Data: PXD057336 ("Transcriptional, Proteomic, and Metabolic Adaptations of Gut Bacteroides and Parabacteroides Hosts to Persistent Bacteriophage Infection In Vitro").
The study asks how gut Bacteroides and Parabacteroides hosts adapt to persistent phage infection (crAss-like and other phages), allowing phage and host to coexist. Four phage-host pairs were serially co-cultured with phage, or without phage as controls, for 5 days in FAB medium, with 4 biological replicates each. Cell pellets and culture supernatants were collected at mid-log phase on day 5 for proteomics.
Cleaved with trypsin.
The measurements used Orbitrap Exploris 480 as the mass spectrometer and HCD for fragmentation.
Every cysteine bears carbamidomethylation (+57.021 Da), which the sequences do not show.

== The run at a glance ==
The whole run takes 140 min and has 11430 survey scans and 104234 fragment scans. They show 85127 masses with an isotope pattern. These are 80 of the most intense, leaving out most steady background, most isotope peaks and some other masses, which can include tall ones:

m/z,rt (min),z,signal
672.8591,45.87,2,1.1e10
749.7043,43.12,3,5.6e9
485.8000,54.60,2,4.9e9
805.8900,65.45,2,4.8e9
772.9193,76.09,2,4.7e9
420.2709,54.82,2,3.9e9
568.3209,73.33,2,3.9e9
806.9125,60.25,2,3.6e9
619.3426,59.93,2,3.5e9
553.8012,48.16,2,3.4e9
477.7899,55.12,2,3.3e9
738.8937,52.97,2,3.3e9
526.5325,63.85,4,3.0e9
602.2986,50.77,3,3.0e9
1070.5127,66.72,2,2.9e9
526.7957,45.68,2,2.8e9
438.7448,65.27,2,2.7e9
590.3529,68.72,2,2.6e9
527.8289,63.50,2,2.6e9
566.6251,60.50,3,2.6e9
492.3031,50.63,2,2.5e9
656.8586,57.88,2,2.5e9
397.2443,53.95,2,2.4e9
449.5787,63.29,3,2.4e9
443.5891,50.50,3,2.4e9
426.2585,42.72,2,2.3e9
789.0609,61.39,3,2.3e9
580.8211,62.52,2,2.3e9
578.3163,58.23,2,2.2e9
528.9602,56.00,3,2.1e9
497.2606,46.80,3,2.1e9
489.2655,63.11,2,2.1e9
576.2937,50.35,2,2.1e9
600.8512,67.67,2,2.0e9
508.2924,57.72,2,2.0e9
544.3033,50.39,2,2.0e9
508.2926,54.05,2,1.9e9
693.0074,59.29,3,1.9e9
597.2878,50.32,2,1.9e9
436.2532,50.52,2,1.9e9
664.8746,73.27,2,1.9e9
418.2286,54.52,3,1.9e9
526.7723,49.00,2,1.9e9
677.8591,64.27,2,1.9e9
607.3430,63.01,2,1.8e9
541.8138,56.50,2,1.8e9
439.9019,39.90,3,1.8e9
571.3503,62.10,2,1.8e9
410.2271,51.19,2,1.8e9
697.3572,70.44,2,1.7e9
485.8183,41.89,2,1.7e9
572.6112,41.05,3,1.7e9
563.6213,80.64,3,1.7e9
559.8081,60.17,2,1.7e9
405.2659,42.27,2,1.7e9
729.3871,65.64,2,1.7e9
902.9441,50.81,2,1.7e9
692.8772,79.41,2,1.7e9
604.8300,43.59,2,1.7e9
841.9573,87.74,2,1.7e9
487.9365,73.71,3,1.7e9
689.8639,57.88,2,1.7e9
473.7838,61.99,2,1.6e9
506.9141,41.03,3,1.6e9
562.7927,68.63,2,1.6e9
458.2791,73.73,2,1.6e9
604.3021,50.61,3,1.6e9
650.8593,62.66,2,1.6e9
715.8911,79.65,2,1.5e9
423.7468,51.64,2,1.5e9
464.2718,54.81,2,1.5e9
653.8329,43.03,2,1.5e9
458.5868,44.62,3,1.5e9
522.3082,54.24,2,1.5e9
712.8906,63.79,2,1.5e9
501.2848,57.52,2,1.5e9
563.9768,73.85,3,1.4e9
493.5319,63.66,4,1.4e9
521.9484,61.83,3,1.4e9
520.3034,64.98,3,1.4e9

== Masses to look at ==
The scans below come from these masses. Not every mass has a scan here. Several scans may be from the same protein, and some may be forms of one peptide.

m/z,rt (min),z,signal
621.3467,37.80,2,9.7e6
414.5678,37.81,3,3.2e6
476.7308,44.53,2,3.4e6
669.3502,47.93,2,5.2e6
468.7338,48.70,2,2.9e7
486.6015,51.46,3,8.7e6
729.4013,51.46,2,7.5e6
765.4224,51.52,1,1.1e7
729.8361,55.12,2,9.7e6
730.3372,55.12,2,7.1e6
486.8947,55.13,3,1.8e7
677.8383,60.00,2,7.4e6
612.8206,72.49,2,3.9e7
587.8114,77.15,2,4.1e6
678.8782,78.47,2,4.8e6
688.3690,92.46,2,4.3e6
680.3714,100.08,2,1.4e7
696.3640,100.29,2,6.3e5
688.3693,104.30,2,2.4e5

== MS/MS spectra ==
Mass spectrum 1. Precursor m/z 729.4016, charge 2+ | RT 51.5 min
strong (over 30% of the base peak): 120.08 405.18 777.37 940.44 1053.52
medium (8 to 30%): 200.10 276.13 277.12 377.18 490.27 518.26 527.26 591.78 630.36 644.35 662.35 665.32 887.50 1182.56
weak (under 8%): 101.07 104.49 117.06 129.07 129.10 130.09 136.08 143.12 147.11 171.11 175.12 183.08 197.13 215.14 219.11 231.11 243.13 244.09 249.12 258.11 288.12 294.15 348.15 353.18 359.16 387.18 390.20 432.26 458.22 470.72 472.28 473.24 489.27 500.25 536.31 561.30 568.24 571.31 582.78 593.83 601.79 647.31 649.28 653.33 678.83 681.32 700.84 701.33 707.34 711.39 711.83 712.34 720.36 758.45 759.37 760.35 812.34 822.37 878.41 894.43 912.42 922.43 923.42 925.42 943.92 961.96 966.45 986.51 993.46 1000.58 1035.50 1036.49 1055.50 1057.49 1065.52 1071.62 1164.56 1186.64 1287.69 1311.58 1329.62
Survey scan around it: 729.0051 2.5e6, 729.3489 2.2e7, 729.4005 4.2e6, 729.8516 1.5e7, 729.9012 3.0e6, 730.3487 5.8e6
Candidate sequences:
1. AVTDAIEKGTPISR, probability 0.90
Peak labels:
* 143.12 = a2
* 171.11 = b2
* 175.12 = y1
* 387.18 = b4
* 458.22 = b5
* 536.31 = y10^2
* 571.31 = b6
* 593.83 = y11^2
* 630.36 = y6
* 644.35 = y12^2
* 758.45 = y7
* 887.50 = y8
* 986.51 = b10
* 1000.58 = y9
* 1071.62 = y10
* 1186.64 = y11
* 1287.69 = y12
Probably co-isolated: GAFEIYDTEREK (2+, m/z 729.35): b2 129.07, y1 147.11, b3 276.13, b4 405.18, y3 432.26, b5 518.26, y4 561.30, y5 662.35, b6 681.32, y6 777.37, y7 940.44, y8 1053.52, y9 1182.56, b11 1311.58

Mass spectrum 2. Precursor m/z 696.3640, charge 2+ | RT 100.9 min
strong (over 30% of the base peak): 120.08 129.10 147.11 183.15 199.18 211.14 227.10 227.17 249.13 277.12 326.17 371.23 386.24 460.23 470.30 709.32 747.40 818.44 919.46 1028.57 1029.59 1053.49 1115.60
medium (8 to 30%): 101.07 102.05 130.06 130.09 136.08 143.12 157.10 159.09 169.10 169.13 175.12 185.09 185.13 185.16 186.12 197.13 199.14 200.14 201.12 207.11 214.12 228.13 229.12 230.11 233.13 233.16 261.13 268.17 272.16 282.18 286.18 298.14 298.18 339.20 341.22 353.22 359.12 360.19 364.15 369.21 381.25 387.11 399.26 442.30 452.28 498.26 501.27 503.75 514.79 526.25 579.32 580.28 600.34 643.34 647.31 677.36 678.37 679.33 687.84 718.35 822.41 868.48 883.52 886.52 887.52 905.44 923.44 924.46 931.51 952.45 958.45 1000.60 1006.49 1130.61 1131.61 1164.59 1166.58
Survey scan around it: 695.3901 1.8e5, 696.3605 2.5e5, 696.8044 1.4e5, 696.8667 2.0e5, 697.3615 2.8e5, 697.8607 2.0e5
Candidate sequences:
1. M[Dioxidation]ISPLAFVDPAAK, probability 0.85
2. other, probability 0.15
Peak labels:
* 120.08 = Imm-F
* 129.10 = y1-18
* 130.09 = y1-17
* 147.11 = y1
* 200.14 = y2-18
* 201.12 = y2-17
* 249.13 = a2
* 272.16 = y3-17
* 277.12 = b2
* 282.18 = internal-PLA
* 298.18 = internal-ISP
* 364.15 = b3
* 369.21 = y4-17
* 386.24 = y4
* 501.27 = y5
* 514.79 = y10^2
* 600.34 = y6
* 643.34 = internal-PLAFVD
* 687.84 = prec-17^2
* 747.40 = y7
* 818.44 = y8
* 931.51 = y9
* 1006.49 = b9
* 1028.57 = y10
* 1115.60 = y11

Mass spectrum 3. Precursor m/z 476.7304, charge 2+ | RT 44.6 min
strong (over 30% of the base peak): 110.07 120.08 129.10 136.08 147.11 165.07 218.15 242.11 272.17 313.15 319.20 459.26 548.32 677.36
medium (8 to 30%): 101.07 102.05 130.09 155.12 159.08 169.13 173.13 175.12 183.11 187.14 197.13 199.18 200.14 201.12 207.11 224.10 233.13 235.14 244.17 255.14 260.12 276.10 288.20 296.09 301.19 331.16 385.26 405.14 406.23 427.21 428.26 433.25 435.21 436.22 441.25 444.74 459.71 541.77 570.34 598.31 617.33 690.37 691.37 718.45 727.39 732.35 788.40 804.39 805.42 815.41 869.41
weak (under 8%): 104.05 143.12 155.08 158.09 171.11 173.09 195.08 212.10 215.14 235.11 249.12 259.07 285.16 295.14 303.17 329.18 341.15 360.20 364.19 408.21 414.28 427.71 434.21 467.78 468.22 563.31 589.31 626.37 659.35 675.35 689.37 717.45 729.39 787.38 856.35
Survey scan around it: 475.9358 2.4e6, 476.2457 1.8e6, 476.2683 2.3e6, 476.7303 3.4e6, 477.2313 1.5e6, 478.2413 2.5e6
Candidate sequences:
1. M[Oxidation]QEYLPR, probability 0.99
Peak labels:
* 101.07 = Imm-Q
* 102.05 = Imm-E
* 104.05 = Imm-M
* 136.08 = Imm-Y
* 158.09 = y1-17
* 175.12 = y1
* 212.10 = b2-64
* 255.14 = y2-17
* 259.07 = b2-17
* 272.17 = y2
* 276.10 = b2
* 341.15 = b3-64
* 385.26 = y3
* 405.14 = b3
* 468.22 = prec-17^2
* 548.32 = y4
* 659.35 = y5-18
* 677.36 = y5
* 788.40 = y6-17
* 805.42 = y6

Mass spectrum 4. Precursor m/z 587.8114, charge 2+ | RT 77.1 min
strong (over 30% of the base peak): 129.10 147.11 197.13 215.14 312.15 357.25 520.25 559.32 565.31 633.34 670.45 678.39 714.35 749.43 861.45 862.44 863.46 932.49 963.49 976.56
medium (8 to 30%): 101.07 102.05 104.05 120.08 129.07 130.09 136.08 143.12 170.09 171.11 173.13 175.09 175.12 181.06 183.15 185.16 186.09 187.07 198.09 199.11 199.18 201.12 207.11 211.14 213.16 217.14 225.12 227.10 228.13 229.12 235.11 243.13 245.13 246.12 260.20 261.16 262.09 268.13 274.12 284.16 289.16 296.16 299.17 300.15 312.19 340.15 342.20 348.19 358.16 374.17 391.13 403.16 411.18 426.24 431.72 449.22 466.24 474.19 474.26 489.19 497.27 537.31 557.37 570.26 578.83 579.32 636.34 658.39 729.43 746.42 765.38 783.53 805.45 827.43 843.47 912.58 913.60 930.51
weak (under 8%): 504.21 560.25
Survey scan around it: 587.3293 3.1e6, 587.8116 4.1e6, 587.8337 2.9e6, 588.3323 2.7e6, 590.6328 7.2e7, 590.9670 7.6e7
Candidate sequences:
1. EIADLIANGMK, probability 0.99
Peak labels:
* 102.05 = a1
* 104.05 = Imm-M
* 129.10 = y1-18
* 130.09 = y1-17
* 147.11 = y1
* 215.14 = a2
* 225.12 = b2-18
* 243.13 = b2
* 296.16 = b3-18
* 299.17 = internal-IAN
* 300.15 = internal-IAD
* 342.20 = internal-DLI
* 449.22 = y4
* 520.25 = y5
* 633.34 = y6
* 746.42 = y7
* 861.45 = y8
* 932.49 = y9
Probably co-isolated: TPLNAIVGFSR (2+, m/z 587.84): y1 175.12, b2 199.11, b3 312.19, b4 426.24, y4 466.24, b5 497.27, y5 565.31, y6 678.39, y7 749.43, y9 976.56

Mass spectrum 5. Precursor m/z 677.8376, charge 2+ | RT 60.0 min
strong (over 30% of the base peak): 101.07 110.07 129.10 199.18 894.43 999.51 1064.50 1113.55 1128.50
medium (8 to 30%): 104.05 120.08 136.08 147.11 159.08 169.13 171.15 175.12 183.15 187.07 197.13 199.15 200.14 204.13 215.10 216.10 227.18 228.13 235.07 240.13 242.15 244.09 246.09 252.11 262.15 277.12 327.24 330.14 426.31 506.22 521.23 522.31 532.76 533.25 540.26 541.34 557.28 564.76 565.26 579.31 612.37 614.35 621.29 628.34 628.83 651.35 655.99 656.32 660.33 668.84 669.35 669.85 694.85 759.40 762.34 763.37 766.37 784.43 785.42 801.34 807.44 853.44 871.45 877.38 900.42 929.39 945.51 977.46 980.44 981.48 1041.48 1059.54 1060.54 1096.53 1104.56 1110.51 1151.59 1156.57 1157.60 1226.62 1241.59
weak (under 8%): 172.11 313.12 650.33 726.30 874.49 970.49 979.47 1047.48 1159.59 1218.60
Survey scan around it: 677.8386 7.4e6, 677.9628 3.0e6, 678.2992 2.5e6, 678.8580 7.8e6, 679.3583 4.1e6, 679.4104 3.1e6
Candidate sequences:
1. ILSM[Oxidation]QDEFISR, probability 0.99
Peak labels:
* 101.07 = Imm-Q
* 104.05 = Imm-M
* 120.08 = Imm-F
* 175.12 = y1
* 199.18 = a2
* 227.18 = b2
* 262.15 = y2
* 521.23 = y8^2
* 522.31 = y4
* 532.76 = y9-64^2
* 564.76 = y9^2
* 621.29 = y10^2
* 651.35 = y5
* 766.37 = y6
* 894.43 = y7
* 980.44 = b8
* 1064.50 = y9-64
* 1110.51 = y9-18
* 1128.50 = y9
* 1241.59 = y10

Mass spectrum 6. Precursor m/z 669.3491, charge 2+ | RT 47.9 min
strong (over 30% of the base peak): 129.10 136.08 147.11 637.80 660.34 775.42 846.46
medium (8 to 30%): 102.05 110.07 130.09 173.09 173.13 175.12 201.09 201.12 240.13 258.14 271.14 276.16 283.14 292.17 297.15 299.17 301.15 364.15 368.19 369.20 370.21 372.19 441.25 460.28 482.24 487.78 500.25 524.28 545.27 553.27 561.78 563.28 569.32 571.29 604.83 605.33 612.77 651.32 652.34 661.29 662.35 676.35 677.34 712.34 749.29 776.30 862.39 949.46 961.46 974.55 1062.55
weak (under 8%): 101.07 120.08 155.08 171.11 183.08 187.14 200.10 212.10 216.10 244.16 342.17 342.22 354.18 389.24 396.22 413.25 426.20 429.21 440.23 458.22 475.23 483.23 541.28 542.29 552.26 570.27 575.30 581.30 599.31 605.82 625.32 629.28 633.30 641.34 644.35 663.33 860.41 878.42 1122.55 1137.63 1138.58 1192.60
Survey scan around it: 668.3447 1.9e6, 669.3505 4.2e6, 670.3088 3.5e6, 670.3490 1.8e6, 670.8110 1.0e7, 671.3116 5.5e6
Candidate sequences:
1. EAYKAVTDAIEK, probability 0.99
Peak labels:
* 102.05 = a1
* 129.10 = y1-18
* 130.09 = y1-17
* 136.08 = Imm-Y
* 147.11 = y1
* 171.11 = internal-AV
* 173.09 = a2
* 173.13 = internal-VT-28
* 183.08 = b2-18
* 201.09 = b2
* 201.12 = internal-VT
* 258.14 = y2-18
* 276.16 = y2
* 292.17 = internal-YK
* 364.15 = b3
* 389.24 = y3
* 460.28 = y4
* 475.23 = b9^2
* 487.78 = y9^2
* 545.27 = b5-18
* 563.28 = b5
* 569.32 = y10^2
* 575.30 = y5
* 604.83 = y11^2
* 605.33 = y11^2 13C
* 644.35 = b6-18
* 660.34 = prec-18^2
* 662.35 = b6
* 676.35 = y6
* 775.42 = y7
* 846.46 = y8
* 860.41 = b8-18
* 878.42 = b8
* 949.46 = b9
* 974.55 = y9
* 1062.55 = b10
* 1137.63 = y10

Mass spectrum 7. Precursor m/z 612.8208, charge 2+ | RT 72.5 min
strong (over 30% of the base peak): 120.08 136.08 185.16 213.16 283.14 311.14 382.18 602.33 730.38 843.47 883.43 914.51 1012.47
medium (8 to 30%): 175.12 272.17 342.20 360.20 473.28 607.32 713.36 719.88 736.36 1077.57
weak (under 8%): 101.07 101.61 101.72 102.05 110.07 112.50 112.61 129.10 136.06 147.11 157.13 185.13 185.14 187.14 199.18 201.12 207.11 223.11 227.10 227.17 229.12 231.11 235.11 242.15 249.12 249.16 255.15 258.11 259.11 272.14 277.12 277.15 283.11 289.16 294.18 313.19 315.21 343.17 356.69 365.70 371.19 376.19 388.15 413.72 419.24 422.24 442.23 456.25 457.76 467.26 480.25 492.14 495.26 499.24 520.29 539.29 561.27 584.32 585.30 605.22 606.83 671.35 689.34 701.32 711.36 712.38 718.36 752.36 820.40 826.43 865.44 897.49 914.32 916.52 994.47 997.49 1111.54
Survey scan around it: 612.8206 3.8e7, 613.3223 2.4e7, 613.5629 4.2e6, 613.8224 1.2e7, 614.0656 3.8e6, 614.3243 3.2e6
Candidate sequences:
1. FYALQELANR, probability 0.99
Peak labels:
* 101.07 = Imm-Q
* 102.05 = Imm-E
* 120.08 = Imm-F
* 136.08 = Imm-Y
* 157.13 = internal-AL-28
* 175.12 = y1
* 185.13 = internal-AL
* 207.11 = internal-YA-28
* 235.11 = internal-YA
* 242.15 = internal-LQ
* 258.11 = internal-QE
* 272.14 = y2-17
* 283.14 = a2
* 289.16 = y2
* 311.14 = b2
* 313.19 = internal-ALQ
* 356.69 = y6-18^2
* 360.20 = y3
* 365.70 = y6^2
* 371.19 = internal-LQE
* 382.18 = b3
* 413.72 = y7-17^2
* 422.24 = y7^2
* 442.23 = internal-ALQE
* 456.25 = y4-17
* 457.76 = y8^2
* 467.26 = a4
* 473.28 = y4
* 495.26 = b4
* 539.29 = y9^2
* 584.32 = y5-18
* 585.30 = y5-17
* 602.33 = y5
* 712.38 = y6-18
* 713.36 = y6-17
* 730.38 = y6
* 752.36 = b6
* 843.47 = y7
* 897.49 = y8-17
* 914.51 = y8
* 1077.57 = y9

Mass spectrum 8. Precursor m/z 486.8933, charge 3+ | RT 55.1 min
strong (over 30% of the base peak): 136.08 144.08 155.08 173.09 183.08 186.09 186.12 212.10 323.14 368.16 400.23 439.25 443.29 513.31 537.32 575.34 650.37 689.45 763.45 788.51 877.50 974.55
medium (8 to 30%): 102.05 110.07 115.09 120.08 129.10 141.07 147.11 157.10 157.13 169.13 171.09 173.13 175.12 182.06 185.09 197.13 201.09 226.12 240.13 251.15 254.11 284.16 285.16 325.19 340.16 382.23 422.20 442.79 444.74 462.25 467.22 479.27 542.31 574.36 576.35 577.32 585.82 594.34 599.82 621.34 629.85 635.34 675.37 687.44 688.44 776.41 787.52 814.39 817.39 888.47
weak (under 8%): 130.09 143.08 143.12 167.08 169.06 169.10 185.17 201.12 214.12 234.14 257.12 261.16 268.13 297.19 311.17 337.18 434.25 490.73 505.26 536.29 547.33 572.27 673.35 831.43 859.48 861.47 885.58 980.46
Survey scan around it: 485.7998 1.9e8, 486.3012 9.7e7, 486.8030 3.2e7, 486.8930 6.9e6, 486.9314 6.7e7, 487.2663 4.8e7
Candidate sequences:
1. LSDYYGSHVFDR, probability 0.90
Peak labels:
* 110.07 = Imm-H
* 120.08 = Imm-F
* 136.08 = Imm-Y
* 173.13 = a2
* 175.12 = y1
* 201.12 = b2
* 337.18 = y5^2
* 490.73 = y8^2
* 536.29 = y4
* 572.27 = y9^2
* 673.35 = y5
* 817.39 = y7
* 980.46 = y8
Probably co-isolated: EAANVPNIHLPQR (3+, m/z 486.93): b2 201.09, y3 400.23, y4 513.31, y5 650.37, y7 877.50, y8 974.55

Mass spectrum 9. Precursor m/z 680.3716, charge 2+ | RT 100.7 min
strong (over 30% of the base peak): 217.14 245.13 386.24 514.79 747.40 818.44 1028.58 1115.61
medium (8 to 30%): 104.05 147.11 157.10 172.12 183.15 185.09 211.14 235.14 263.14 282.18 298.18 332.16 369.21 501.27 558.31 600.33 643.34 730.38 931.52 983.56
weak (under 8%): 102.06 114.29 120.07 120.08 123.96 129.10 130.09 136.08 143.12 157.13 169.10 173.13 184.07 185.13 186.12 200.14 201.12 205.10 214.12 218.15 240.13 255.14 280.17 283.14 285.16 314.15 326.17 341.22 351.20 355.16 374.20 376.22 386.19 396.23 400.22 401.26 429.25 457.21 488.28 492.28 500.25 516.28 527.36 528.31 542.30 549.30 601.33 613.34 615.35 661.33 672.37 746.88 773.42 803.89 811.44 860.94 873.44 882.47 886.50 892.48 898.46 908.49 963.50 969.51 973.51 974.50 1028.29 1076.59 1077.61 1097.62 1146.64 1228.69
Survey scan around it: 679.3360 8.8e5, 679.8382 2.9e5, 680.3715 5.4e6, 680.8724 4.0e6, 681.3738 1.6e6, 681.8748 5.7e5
Relative to scan 2, the neutral mass is about 31.98 Da lighter. Recurring here: scan 2's y5, y6, y7, y8, y9, y10, y10^2 and y11. Shifted by that mass: scan 2's b2 to 245.13, b3 to 332.16, b9 to 974.50.
Candidate sequences:
1. MISPLAFVDPAAK, probability 0.99
Peak labels:
* 104.05 = Imm-M
* 120.08 = Imm-F
* 129.10 = y1-18
* 130.09 = y1-17
* 147.11 = y1
* 157.10 = internal-SP-28
* 157.13 = internal-LA-28
* 169.10 = internal-PA
* 183.15 = internal-PL-28
* 185.09 = internal-SP
* 185.13 = internal-LA
* 200.14 = y2-18
* 201.12 = y2-17
* 211.14 = internal-PL
* 217.14 = a2
* 240.13 = internal-PAA
* 245.13 = b2
* 280.17 = internal-ISP-18
* 282.18 = internal-PLA
* 298.18 = internal-ISP
* 314.15 = b3-18
* 332.16 = b3
* 355.16 = internal-DPAA
* 369.21 = y4-17
* 374.20 = y7^2
* 386.24 = y4
* 429.25 = internal-PLAF
* 501.27 = y5
* 514.79 = y10^2
* 542.30 = b5
* 549.30 = y11-18^2
* 558.31 = y11^2
* 600.33 = y6
* 613.34 = b6
* 643.34 = internal-PLAFVD
* 730.38 = y7-17
* 747.40 = y7
* 818.44 = y8
* 931.52 = y9
* 974.50 = b9
* 1028.58 = y10
* 1115.61 = y11
* 1228.69 = y12

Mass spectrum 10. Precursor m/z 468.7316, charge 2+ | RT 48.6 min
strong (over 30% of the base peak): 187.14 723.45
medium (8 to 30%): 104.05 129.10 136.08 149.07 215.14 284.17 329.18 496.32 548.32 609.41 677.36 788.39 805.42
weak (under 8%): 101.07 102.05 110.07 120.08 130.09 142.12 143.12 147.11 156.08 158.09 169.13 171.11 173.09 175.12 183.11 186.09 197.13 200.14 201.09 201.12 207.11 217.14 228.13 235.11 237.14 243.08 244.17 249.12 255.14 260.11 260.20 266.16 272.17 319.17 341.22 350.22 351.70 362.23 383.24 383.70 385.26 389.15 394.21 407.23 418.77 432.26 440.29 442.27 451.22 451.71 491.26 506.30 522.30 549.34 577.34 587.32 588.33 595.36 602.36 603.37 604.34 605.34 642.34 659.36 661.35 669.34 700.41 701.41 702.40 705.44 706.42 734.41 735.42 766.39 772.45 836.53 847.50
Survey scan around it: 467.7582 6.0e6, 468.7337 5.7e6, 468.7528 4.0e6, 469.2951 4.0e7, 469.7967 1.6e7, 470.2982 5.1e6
Against scan 3, this peptide measures about 16.00 Da lighter. Shared peaks include that scan's y1, y2, y3, y4, y5 and y6. Shifted by that mass: that scan's b2 to 260.11, b3 to 389.15.
Candidate sequences:
1. MQEYLPR, probability 0.90
Peak labels:
* 101.07 = Imm-Q
* 102.05 = Imm-E
* 104.05 = Imm-M
* 136.08 = Imm-Y
* 158.09 = y1-17
* 175.12 = y1
* 243.08 = b2-17
* 255.14 = y2-17
* 260.11 = b2
* 272.17 = y2
* 385.26 = y3
* 389.15 = b3
* 394.21 = y6-18^2
* 548.32 = y4
* 659.36 = y5-18
* 677.36 = y5
* 788.39 = y6-17
* 805.42 = y6
Probably co-isolated: TINILVHK (2+, m/z 469.29): y1 147.11, b2 215.14, y2 284.17, b3 329.18, y3 383.24, b4 442.27, y4 496.32, y5 609.41, y6 723.45, y7 836.53

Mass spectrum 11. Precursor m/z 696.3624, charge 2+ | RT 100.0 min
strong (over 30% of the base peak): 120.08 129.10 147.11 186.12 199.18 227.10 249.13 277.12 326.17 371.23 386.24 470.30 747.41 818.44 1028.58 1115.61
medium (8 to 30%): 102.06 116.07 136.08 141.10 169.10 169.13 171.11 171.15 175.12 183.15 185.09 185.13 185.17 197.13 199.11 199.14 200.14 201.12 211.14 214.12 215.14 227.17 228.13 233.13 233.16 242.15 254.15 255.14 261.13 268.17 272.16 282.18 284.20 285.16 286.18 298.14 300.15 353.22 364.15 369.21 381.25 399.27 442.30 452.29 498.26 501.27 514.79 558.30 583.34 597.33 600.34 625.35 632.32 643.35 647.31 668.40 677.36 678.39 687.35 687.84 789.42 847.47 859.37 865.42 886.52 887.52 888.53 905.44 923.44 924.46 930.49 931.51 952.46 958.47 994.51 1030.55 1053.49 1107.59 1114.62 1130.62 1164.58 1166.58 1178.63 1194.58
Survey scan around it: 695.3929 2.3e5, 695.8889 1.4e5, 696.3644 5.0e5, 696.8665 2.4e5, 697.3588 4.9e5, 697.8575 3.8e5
Same precursor as scan 2. Recurring here: scan 2's y5, y6, y7, y8, y9, y10, y10^2 and y11.
Candidate sequences:
1. M[Dioxidation]ISPLAFVDPAAK, probability 0.80
2. other, probability 0.20
Peak labels:
* 120.08 = Imm-F
* 129.10 = y1-18
* 147.11 = y1
* 200.14 = y2-18
* 201.12 = y2-17
* 249.13 = a2
* 272.16 = y3-17
* 277.12 = b2
* 282.18 = internal-PLA
* 364.15 = b3
* 369.21 = y4-17
* 386.24 = y4
* 501.27 = y5
* 514.79 = y10^2
* 558.30 = y11^2
* 600.34 = y6
* 643.35 = internal-PLAFVD
* 747.41 = y7
* 818.44 = y8
* 931.51 = y9
* 1028.58 = y10
* 1115.61 = y11

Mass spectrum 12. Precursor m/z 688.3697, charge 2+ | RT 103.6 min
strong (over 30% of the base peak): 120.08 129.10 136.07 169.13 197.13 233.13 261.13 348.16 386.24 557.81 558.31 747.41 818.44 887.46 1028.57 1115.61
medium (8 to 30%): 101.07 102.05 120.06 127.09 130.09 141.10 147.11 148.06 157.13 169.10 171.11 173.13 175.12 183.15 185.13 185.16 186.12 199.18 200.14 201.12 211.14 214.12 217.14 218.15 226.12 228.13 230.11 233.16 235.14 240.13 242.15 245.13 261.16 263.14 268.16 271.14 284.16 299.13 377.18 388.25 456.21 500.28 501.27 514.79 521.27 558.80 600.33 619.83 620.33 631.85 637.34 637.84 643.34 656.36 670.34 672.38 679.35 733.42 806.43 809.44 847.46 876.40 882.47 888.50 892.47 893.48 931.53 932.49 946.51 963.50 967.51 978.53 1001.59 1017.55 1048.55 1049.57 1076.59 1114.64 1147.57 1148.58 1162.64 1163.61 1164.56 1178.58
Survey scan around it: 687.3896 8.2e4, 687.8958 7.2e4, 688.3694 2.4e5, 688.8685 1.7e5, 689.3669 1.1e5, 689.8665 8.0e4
Compared with scan 9, this peptide measures about 16.00 Da heavier. The peaks in common include scan 9's y6, y7, y8, y9, y10, y10^2, y11 and y11^2. Shifted by that mass: that scan's b2 to 261.13, b3 to 348.16.
Candidate sequences:
1. M[Oxidation]ISPLAFVDPAAK, probability 0.99
Peak labels:
* 120.08 = Imm-F
* 129.10 = y1-18
* 130.09 = y1-17
* 147.11 = y1
* 197.13 = b2-64
* 200.14 = y2-18
* 201.12 = y2-17
* 218.15 = y2
* 233.13 = a2
* 240.13 = internal-PAA
* 261.13 = b2
* 284.16 = b3-64
* 348.16 = b3
* 386.24 = y4
* 501.27 = y5
* 514.79 = y10^2
* 558.31 = y11^2
* 600.33 = y6
* 643.34 = internal-PLAFVD
* 656.36 = prec-64^2
* 747.41 = y7
* 818.44 = y8
* 931.53 = y9
* 1028.57 = y10
* 1115.61 = y11

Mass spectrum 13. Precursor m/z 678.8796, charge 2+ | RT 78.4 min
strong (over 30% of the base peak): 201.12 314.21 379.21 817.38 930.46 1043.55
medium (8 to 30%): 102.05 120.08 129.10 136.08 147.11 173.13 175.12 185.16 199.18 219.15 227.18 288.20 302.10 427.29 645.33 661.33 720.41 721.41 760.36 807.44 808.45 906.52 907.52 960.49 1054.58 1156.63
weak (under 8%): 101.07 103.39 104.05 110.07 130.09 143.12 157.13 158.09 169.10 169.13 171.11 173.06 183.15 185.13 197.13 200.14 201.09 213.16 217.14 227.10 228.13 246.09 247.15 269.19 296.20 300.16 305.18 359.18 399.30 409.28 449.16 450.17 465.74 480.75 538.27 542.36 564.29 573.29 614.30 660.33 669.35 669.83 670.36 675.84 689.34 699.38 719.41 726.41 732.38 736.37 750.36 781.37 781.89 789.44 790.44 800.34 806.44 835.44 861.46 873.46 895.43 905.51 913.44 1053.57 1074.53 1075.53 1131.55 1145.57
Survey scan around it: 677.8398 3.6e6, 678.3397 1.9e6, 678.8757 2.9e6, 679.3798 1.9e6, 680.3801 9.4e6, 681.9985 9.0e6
Candidate sequences:
1. SLLIIGDQNDIR, probability 0.99
Peak labels:
* 101.07 = Imm-Q
* 143.12 = internal-IG-28
* 158.09 = y1-17
* 171.11 = internal-IG
* 173.13 = a2
* 175.12 = y1
* 199.18 = internal-LL-28
* 201.12 = b2
* 227.18 = internal-LL
* 288.20 = y2
* 296.20 = b3-18
* 314.21 = b3
* 399.30 = a4
* 409.28 = b4-18
* 427.29 = b4
* 465.74 = y8^2
* 645.33 = y5
* 760.36 = y6
* 817.38 = y7
* 913.44 = y8-17
* 930.46 = y8
* 1043.55 = y9
* 1156.63 = y10
Probably co-isolated: DGEFVSPAFVASK (2+, m/z 677.34): y1 147.11, b2 173.06, b3 302.10, y3 305.18, b4 449.16, y8 806.44, y9 905.51

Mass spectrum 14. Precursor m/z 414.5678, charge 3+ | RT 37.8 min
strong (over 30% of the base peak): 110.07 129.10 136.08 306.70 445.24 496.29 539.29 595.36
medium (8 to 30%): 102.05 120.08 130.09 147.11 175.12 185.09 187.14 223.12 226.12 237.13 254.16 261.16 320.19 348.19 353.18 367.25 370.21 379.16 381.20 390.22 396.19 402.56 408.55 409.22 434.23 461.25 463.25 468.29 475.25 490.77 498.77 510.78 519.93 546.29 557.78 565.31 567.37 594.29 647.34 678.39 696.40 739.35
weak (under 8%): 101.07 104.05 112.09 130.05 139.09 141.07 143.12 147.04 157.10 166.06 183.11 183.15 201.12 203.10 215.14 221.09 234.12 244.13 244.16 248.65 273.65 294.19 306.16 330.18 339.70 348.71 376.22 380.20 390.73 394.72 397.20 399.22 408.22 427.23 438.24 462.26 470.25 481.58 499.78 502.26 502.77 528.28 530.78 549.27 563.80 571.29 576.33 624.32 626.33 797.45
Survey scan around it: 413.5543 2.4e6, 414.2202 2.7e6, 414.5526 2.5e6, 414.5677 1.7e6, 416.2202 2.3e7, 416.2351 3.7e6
Candidate sequences:
1. RPLEVTTPSNK, probability 0.99
Peak labels:
* 102.05 = Imm-E
* 112.09 = Imm-R-17
* 129.10 = y1-18
* 130.09 = y1-17
* 147.11 = y1
* 175.12 = b3-18^2
* 223.12 = y4^2
* 237.13 = b2-17
* 244.13 = y2-17
* 248.65 = b4^2
* 254.16 = b2
* 261.16 = y2
* 273.65 = y5^2
* 330.18 = y3-18
* 339.70 = b6-18^2
* 348.19 = y3
* 348.71 = b6^2
* 367.25 = b3
* 390.22 = b7-18^2
* 399.22 = internal-VTTP
* 427.23 = y4-18
* 445.24 = y4
* 468.29 = a4
* 496.29 = b4
* 528.28 = y5-18
* 539.29 = b10-18^2
* 546.29 = y5
* 595.36 = b5
* 647.34 = y6
* 678.39 = b6-18
* 696.40 = b6
* 797.45 = b7

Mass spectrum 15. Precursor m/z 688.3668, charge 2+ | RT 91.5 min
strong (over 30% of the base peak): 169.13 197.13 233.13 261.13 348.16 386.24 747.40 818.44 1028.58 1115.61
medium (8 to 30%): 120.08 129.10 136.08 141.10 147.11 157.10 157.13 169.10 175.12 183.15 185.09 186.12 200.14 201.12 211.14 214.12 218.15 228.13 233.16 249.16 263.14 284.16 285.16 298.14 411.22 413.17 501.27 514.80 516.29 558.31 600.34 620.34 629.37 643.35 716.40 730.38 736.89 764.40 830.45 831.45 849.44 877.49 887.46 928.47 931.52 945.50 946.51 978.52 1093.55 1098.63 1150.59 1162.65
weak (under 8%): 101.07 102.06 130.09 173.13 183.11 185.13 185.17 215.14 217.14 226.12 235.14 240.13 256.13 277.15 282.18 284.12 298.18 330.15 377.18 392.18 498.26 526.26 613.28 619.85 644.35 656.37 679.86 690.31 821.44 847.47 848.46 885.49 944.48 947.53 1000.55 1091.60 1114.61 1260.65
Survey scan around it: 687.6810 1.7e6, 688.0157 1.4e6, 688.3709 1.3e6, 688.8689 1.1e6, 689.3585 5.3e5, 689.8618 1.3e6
Same precursor as scan 12, but 12 min earlier. The peaks in common include scan 12's y6, y7, y8, y9, y10, y10^2, y11 and y11^2.
Candidate sequences:
1. M[Oxidation]ISPLAFVDPAAK, probability 0.99
Peak labels:
* 120.08 = Imm-F
* 129.10 = y1-18
* 130.09 = y1-17
* 141.10 = internal-PA-28
* 147.11 = y1
* 157.10 = internal-SP-28
* 157.13 = internal-LA-28
* 169.10 = internal-PA
* 183.15 = internal-PL-28
* 185.09 = internal-SP
* 185.13 = internal-LA
* 197.13 = b2-64
* 200.14 = y2-18
* 201.12 = y2-17
* 211.14 = internal-PL
* 218.15 = y2
* 233.13 = a2
* 240.13 = internal-PAA
* 261.13 = b2
* 282.18 = internal-PLA
* 284.12 = internal-DPA
* 284.16 = b3-64
* 298.18 = internal-ISP
* 330.15 = b3-18
* 348.16 = b3
* 386.24 = y4
* 501.27 = y5
* 514.80 = y10^2
* 558.31 = y11^2
* 600.34 = y6
* 656.37 = prec-64^2
* 679.86 = prec-17^2
* 730.38 = y7-17
* 747.40 = y7
* 818.44 = y8
* 931.52 = y9
* 1028.58 = y10
* 1115.61 = y11
Probably co-isolated: LYDPAEISDLNNSINNLR (3+, m/z 687.68): y1 175.12, b2 277.15, b3 392.18, y4 516.29, y5 629.37, y6 716.40, y7 830.45

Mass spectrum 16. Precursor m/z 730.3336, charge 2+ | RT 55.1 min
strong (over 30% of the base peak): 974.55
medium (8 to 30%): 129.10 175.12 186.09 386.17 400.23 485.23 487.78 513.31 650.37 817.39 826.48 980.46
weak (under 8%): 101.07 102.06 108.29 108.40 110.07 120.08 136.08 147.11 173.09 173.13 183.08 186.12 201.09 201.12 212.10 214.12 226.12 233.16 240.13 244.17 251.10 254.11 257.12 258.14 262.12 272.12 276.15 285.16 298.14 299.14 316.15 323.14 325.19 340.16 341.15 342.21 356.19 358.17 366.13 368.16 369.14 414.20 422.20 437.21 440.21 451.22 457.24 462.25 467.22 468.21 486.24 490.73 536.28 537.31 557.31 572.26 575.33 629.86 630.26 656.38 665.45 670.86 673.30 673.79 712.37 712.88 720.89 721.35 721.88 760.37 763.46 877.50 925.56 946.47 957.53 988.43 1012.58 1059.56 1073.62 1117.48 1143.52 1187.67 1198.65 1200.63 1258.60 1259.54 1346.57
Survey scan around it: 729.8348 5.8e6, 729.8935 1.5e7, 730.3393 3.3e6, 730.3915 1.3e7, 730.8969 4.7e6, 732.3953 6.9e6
Candidate sequences:
1. LSDYYGSHVFDR as its M+1 isotope, probability 0.99
Peak labels:
* 110.07 = Imm-H
* 120.08 = Imm-F
* 136.08 = Imm-Y
* 173.13 = a2
* 175.12 = y1
* 201.12 = b2
* 298.14 = b3-18
* 316.15 = b3
* 437.21 = y3
* 490.73 = y8^2
* 536.28 = y4
* 572.26 = y9^2
* 760.37 = y6
* 817.39 = y7
* 980.46 = y8
* 1143.52 = y9

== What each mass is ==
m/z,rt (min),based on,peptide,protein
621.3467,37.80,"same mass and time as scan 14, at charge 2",RPLEVTTPSNK,Glutamine synthetase (A0A6N2WSI1)
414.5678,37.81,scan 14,RPLEVTTPSNK,Glutamine synthetase (A0A6N2WSI1)
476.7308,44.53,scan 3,M[Oxidation]QEYLPR,Glutamine synthetase (A0A6N2WSI1)
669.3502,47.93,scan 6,EAYKAVTDAIEK,Glutamine synthetase (A0A6N2WSI1)
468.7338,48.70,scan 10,MQEYLPR,Glutamine synthetase (A0A6N2WSI1)
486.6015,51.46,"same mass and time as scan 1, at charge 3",AVTDAIEKGTPISR,Glutamine synthetase (A0A6N2WSI1)
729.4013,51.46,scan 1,AVTDAIEKGTPISR,Glutamine synthetase (A0A6N2WSI1)
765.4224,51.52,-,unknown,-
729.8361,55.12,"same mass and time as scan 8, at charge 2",LSDYYGSHVFDR,Glutamine synthetase (A0A6N2WSI1)
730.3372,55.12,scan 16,LSDYYGSHVFDR as its M+1 isotope,Glutamine synthetase (A0A6N2WSI1)
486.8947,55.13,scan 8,LSDYYGSHVFDR,Glutamine synthetase (A0A6N2WSI1)
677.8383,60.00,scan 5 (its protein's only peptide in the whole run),ILSM[Oxidation]QDEFISR,Uncharacterized protein (A0A3E4KU06) (rests on one peptide)
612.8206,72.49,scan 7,FYALQELANR,Glutamine synthetase (A0A6N2WSI1)
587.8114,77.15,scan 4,EIADLIANGMK,Glutamine synthetase (A0A6N2WSI1)
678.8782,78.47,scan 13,SLLIIGDQNDIR,Acyl-ACP--UDP-N-acetylglucosamine O-acyltransferase (A0A415A4E8)
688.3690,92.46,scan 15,M[Oxidation]ISPLAFVDPAAK,Acyl-ACP--UDP-N-acetylglucosamine O-acyltransferase (A0A415A4E8)
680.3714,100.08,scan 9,MISPLAFVDPAAK,Acyl-ACP--UDP-N-acetylglucosamine O-acyltransferase (A0A415A4E8)
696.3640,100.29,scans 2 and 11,M[Dioxidation]ISPLAFVDPAAK,Acyl-ACP--UDP-N-acetylglucosamine O-acyltransferase (A0A415A4E8)
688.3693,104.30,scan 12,M[Oxidation]ISPLAFVDPAAK,Acyl-ACP--UDP-N-acetylglucosamine O-acyltransferase (A0A415A4E8)

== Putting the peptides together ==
- Scans 1, 3, 4, 6, 7, 8, 10, 14 and 16: 7 peptides of Glutamine synthetase (glnA_2, A0A6N2WSI1, Bacteroides intestinalis). These scans cover residues 6-38 and 41-76 of its 729 residues.
- Scans 2, 9, 12, 13 and 15: 2 peptides of Acyl-ACP--UDP-N-acetylglucosamine O-acyltransferase (EAJ06_10280, A0A415A4E8, Bacteroides intestinalis). These scans cover residues 1-13 and 76-87 of its 255 residues. Scan 11 may belong here too.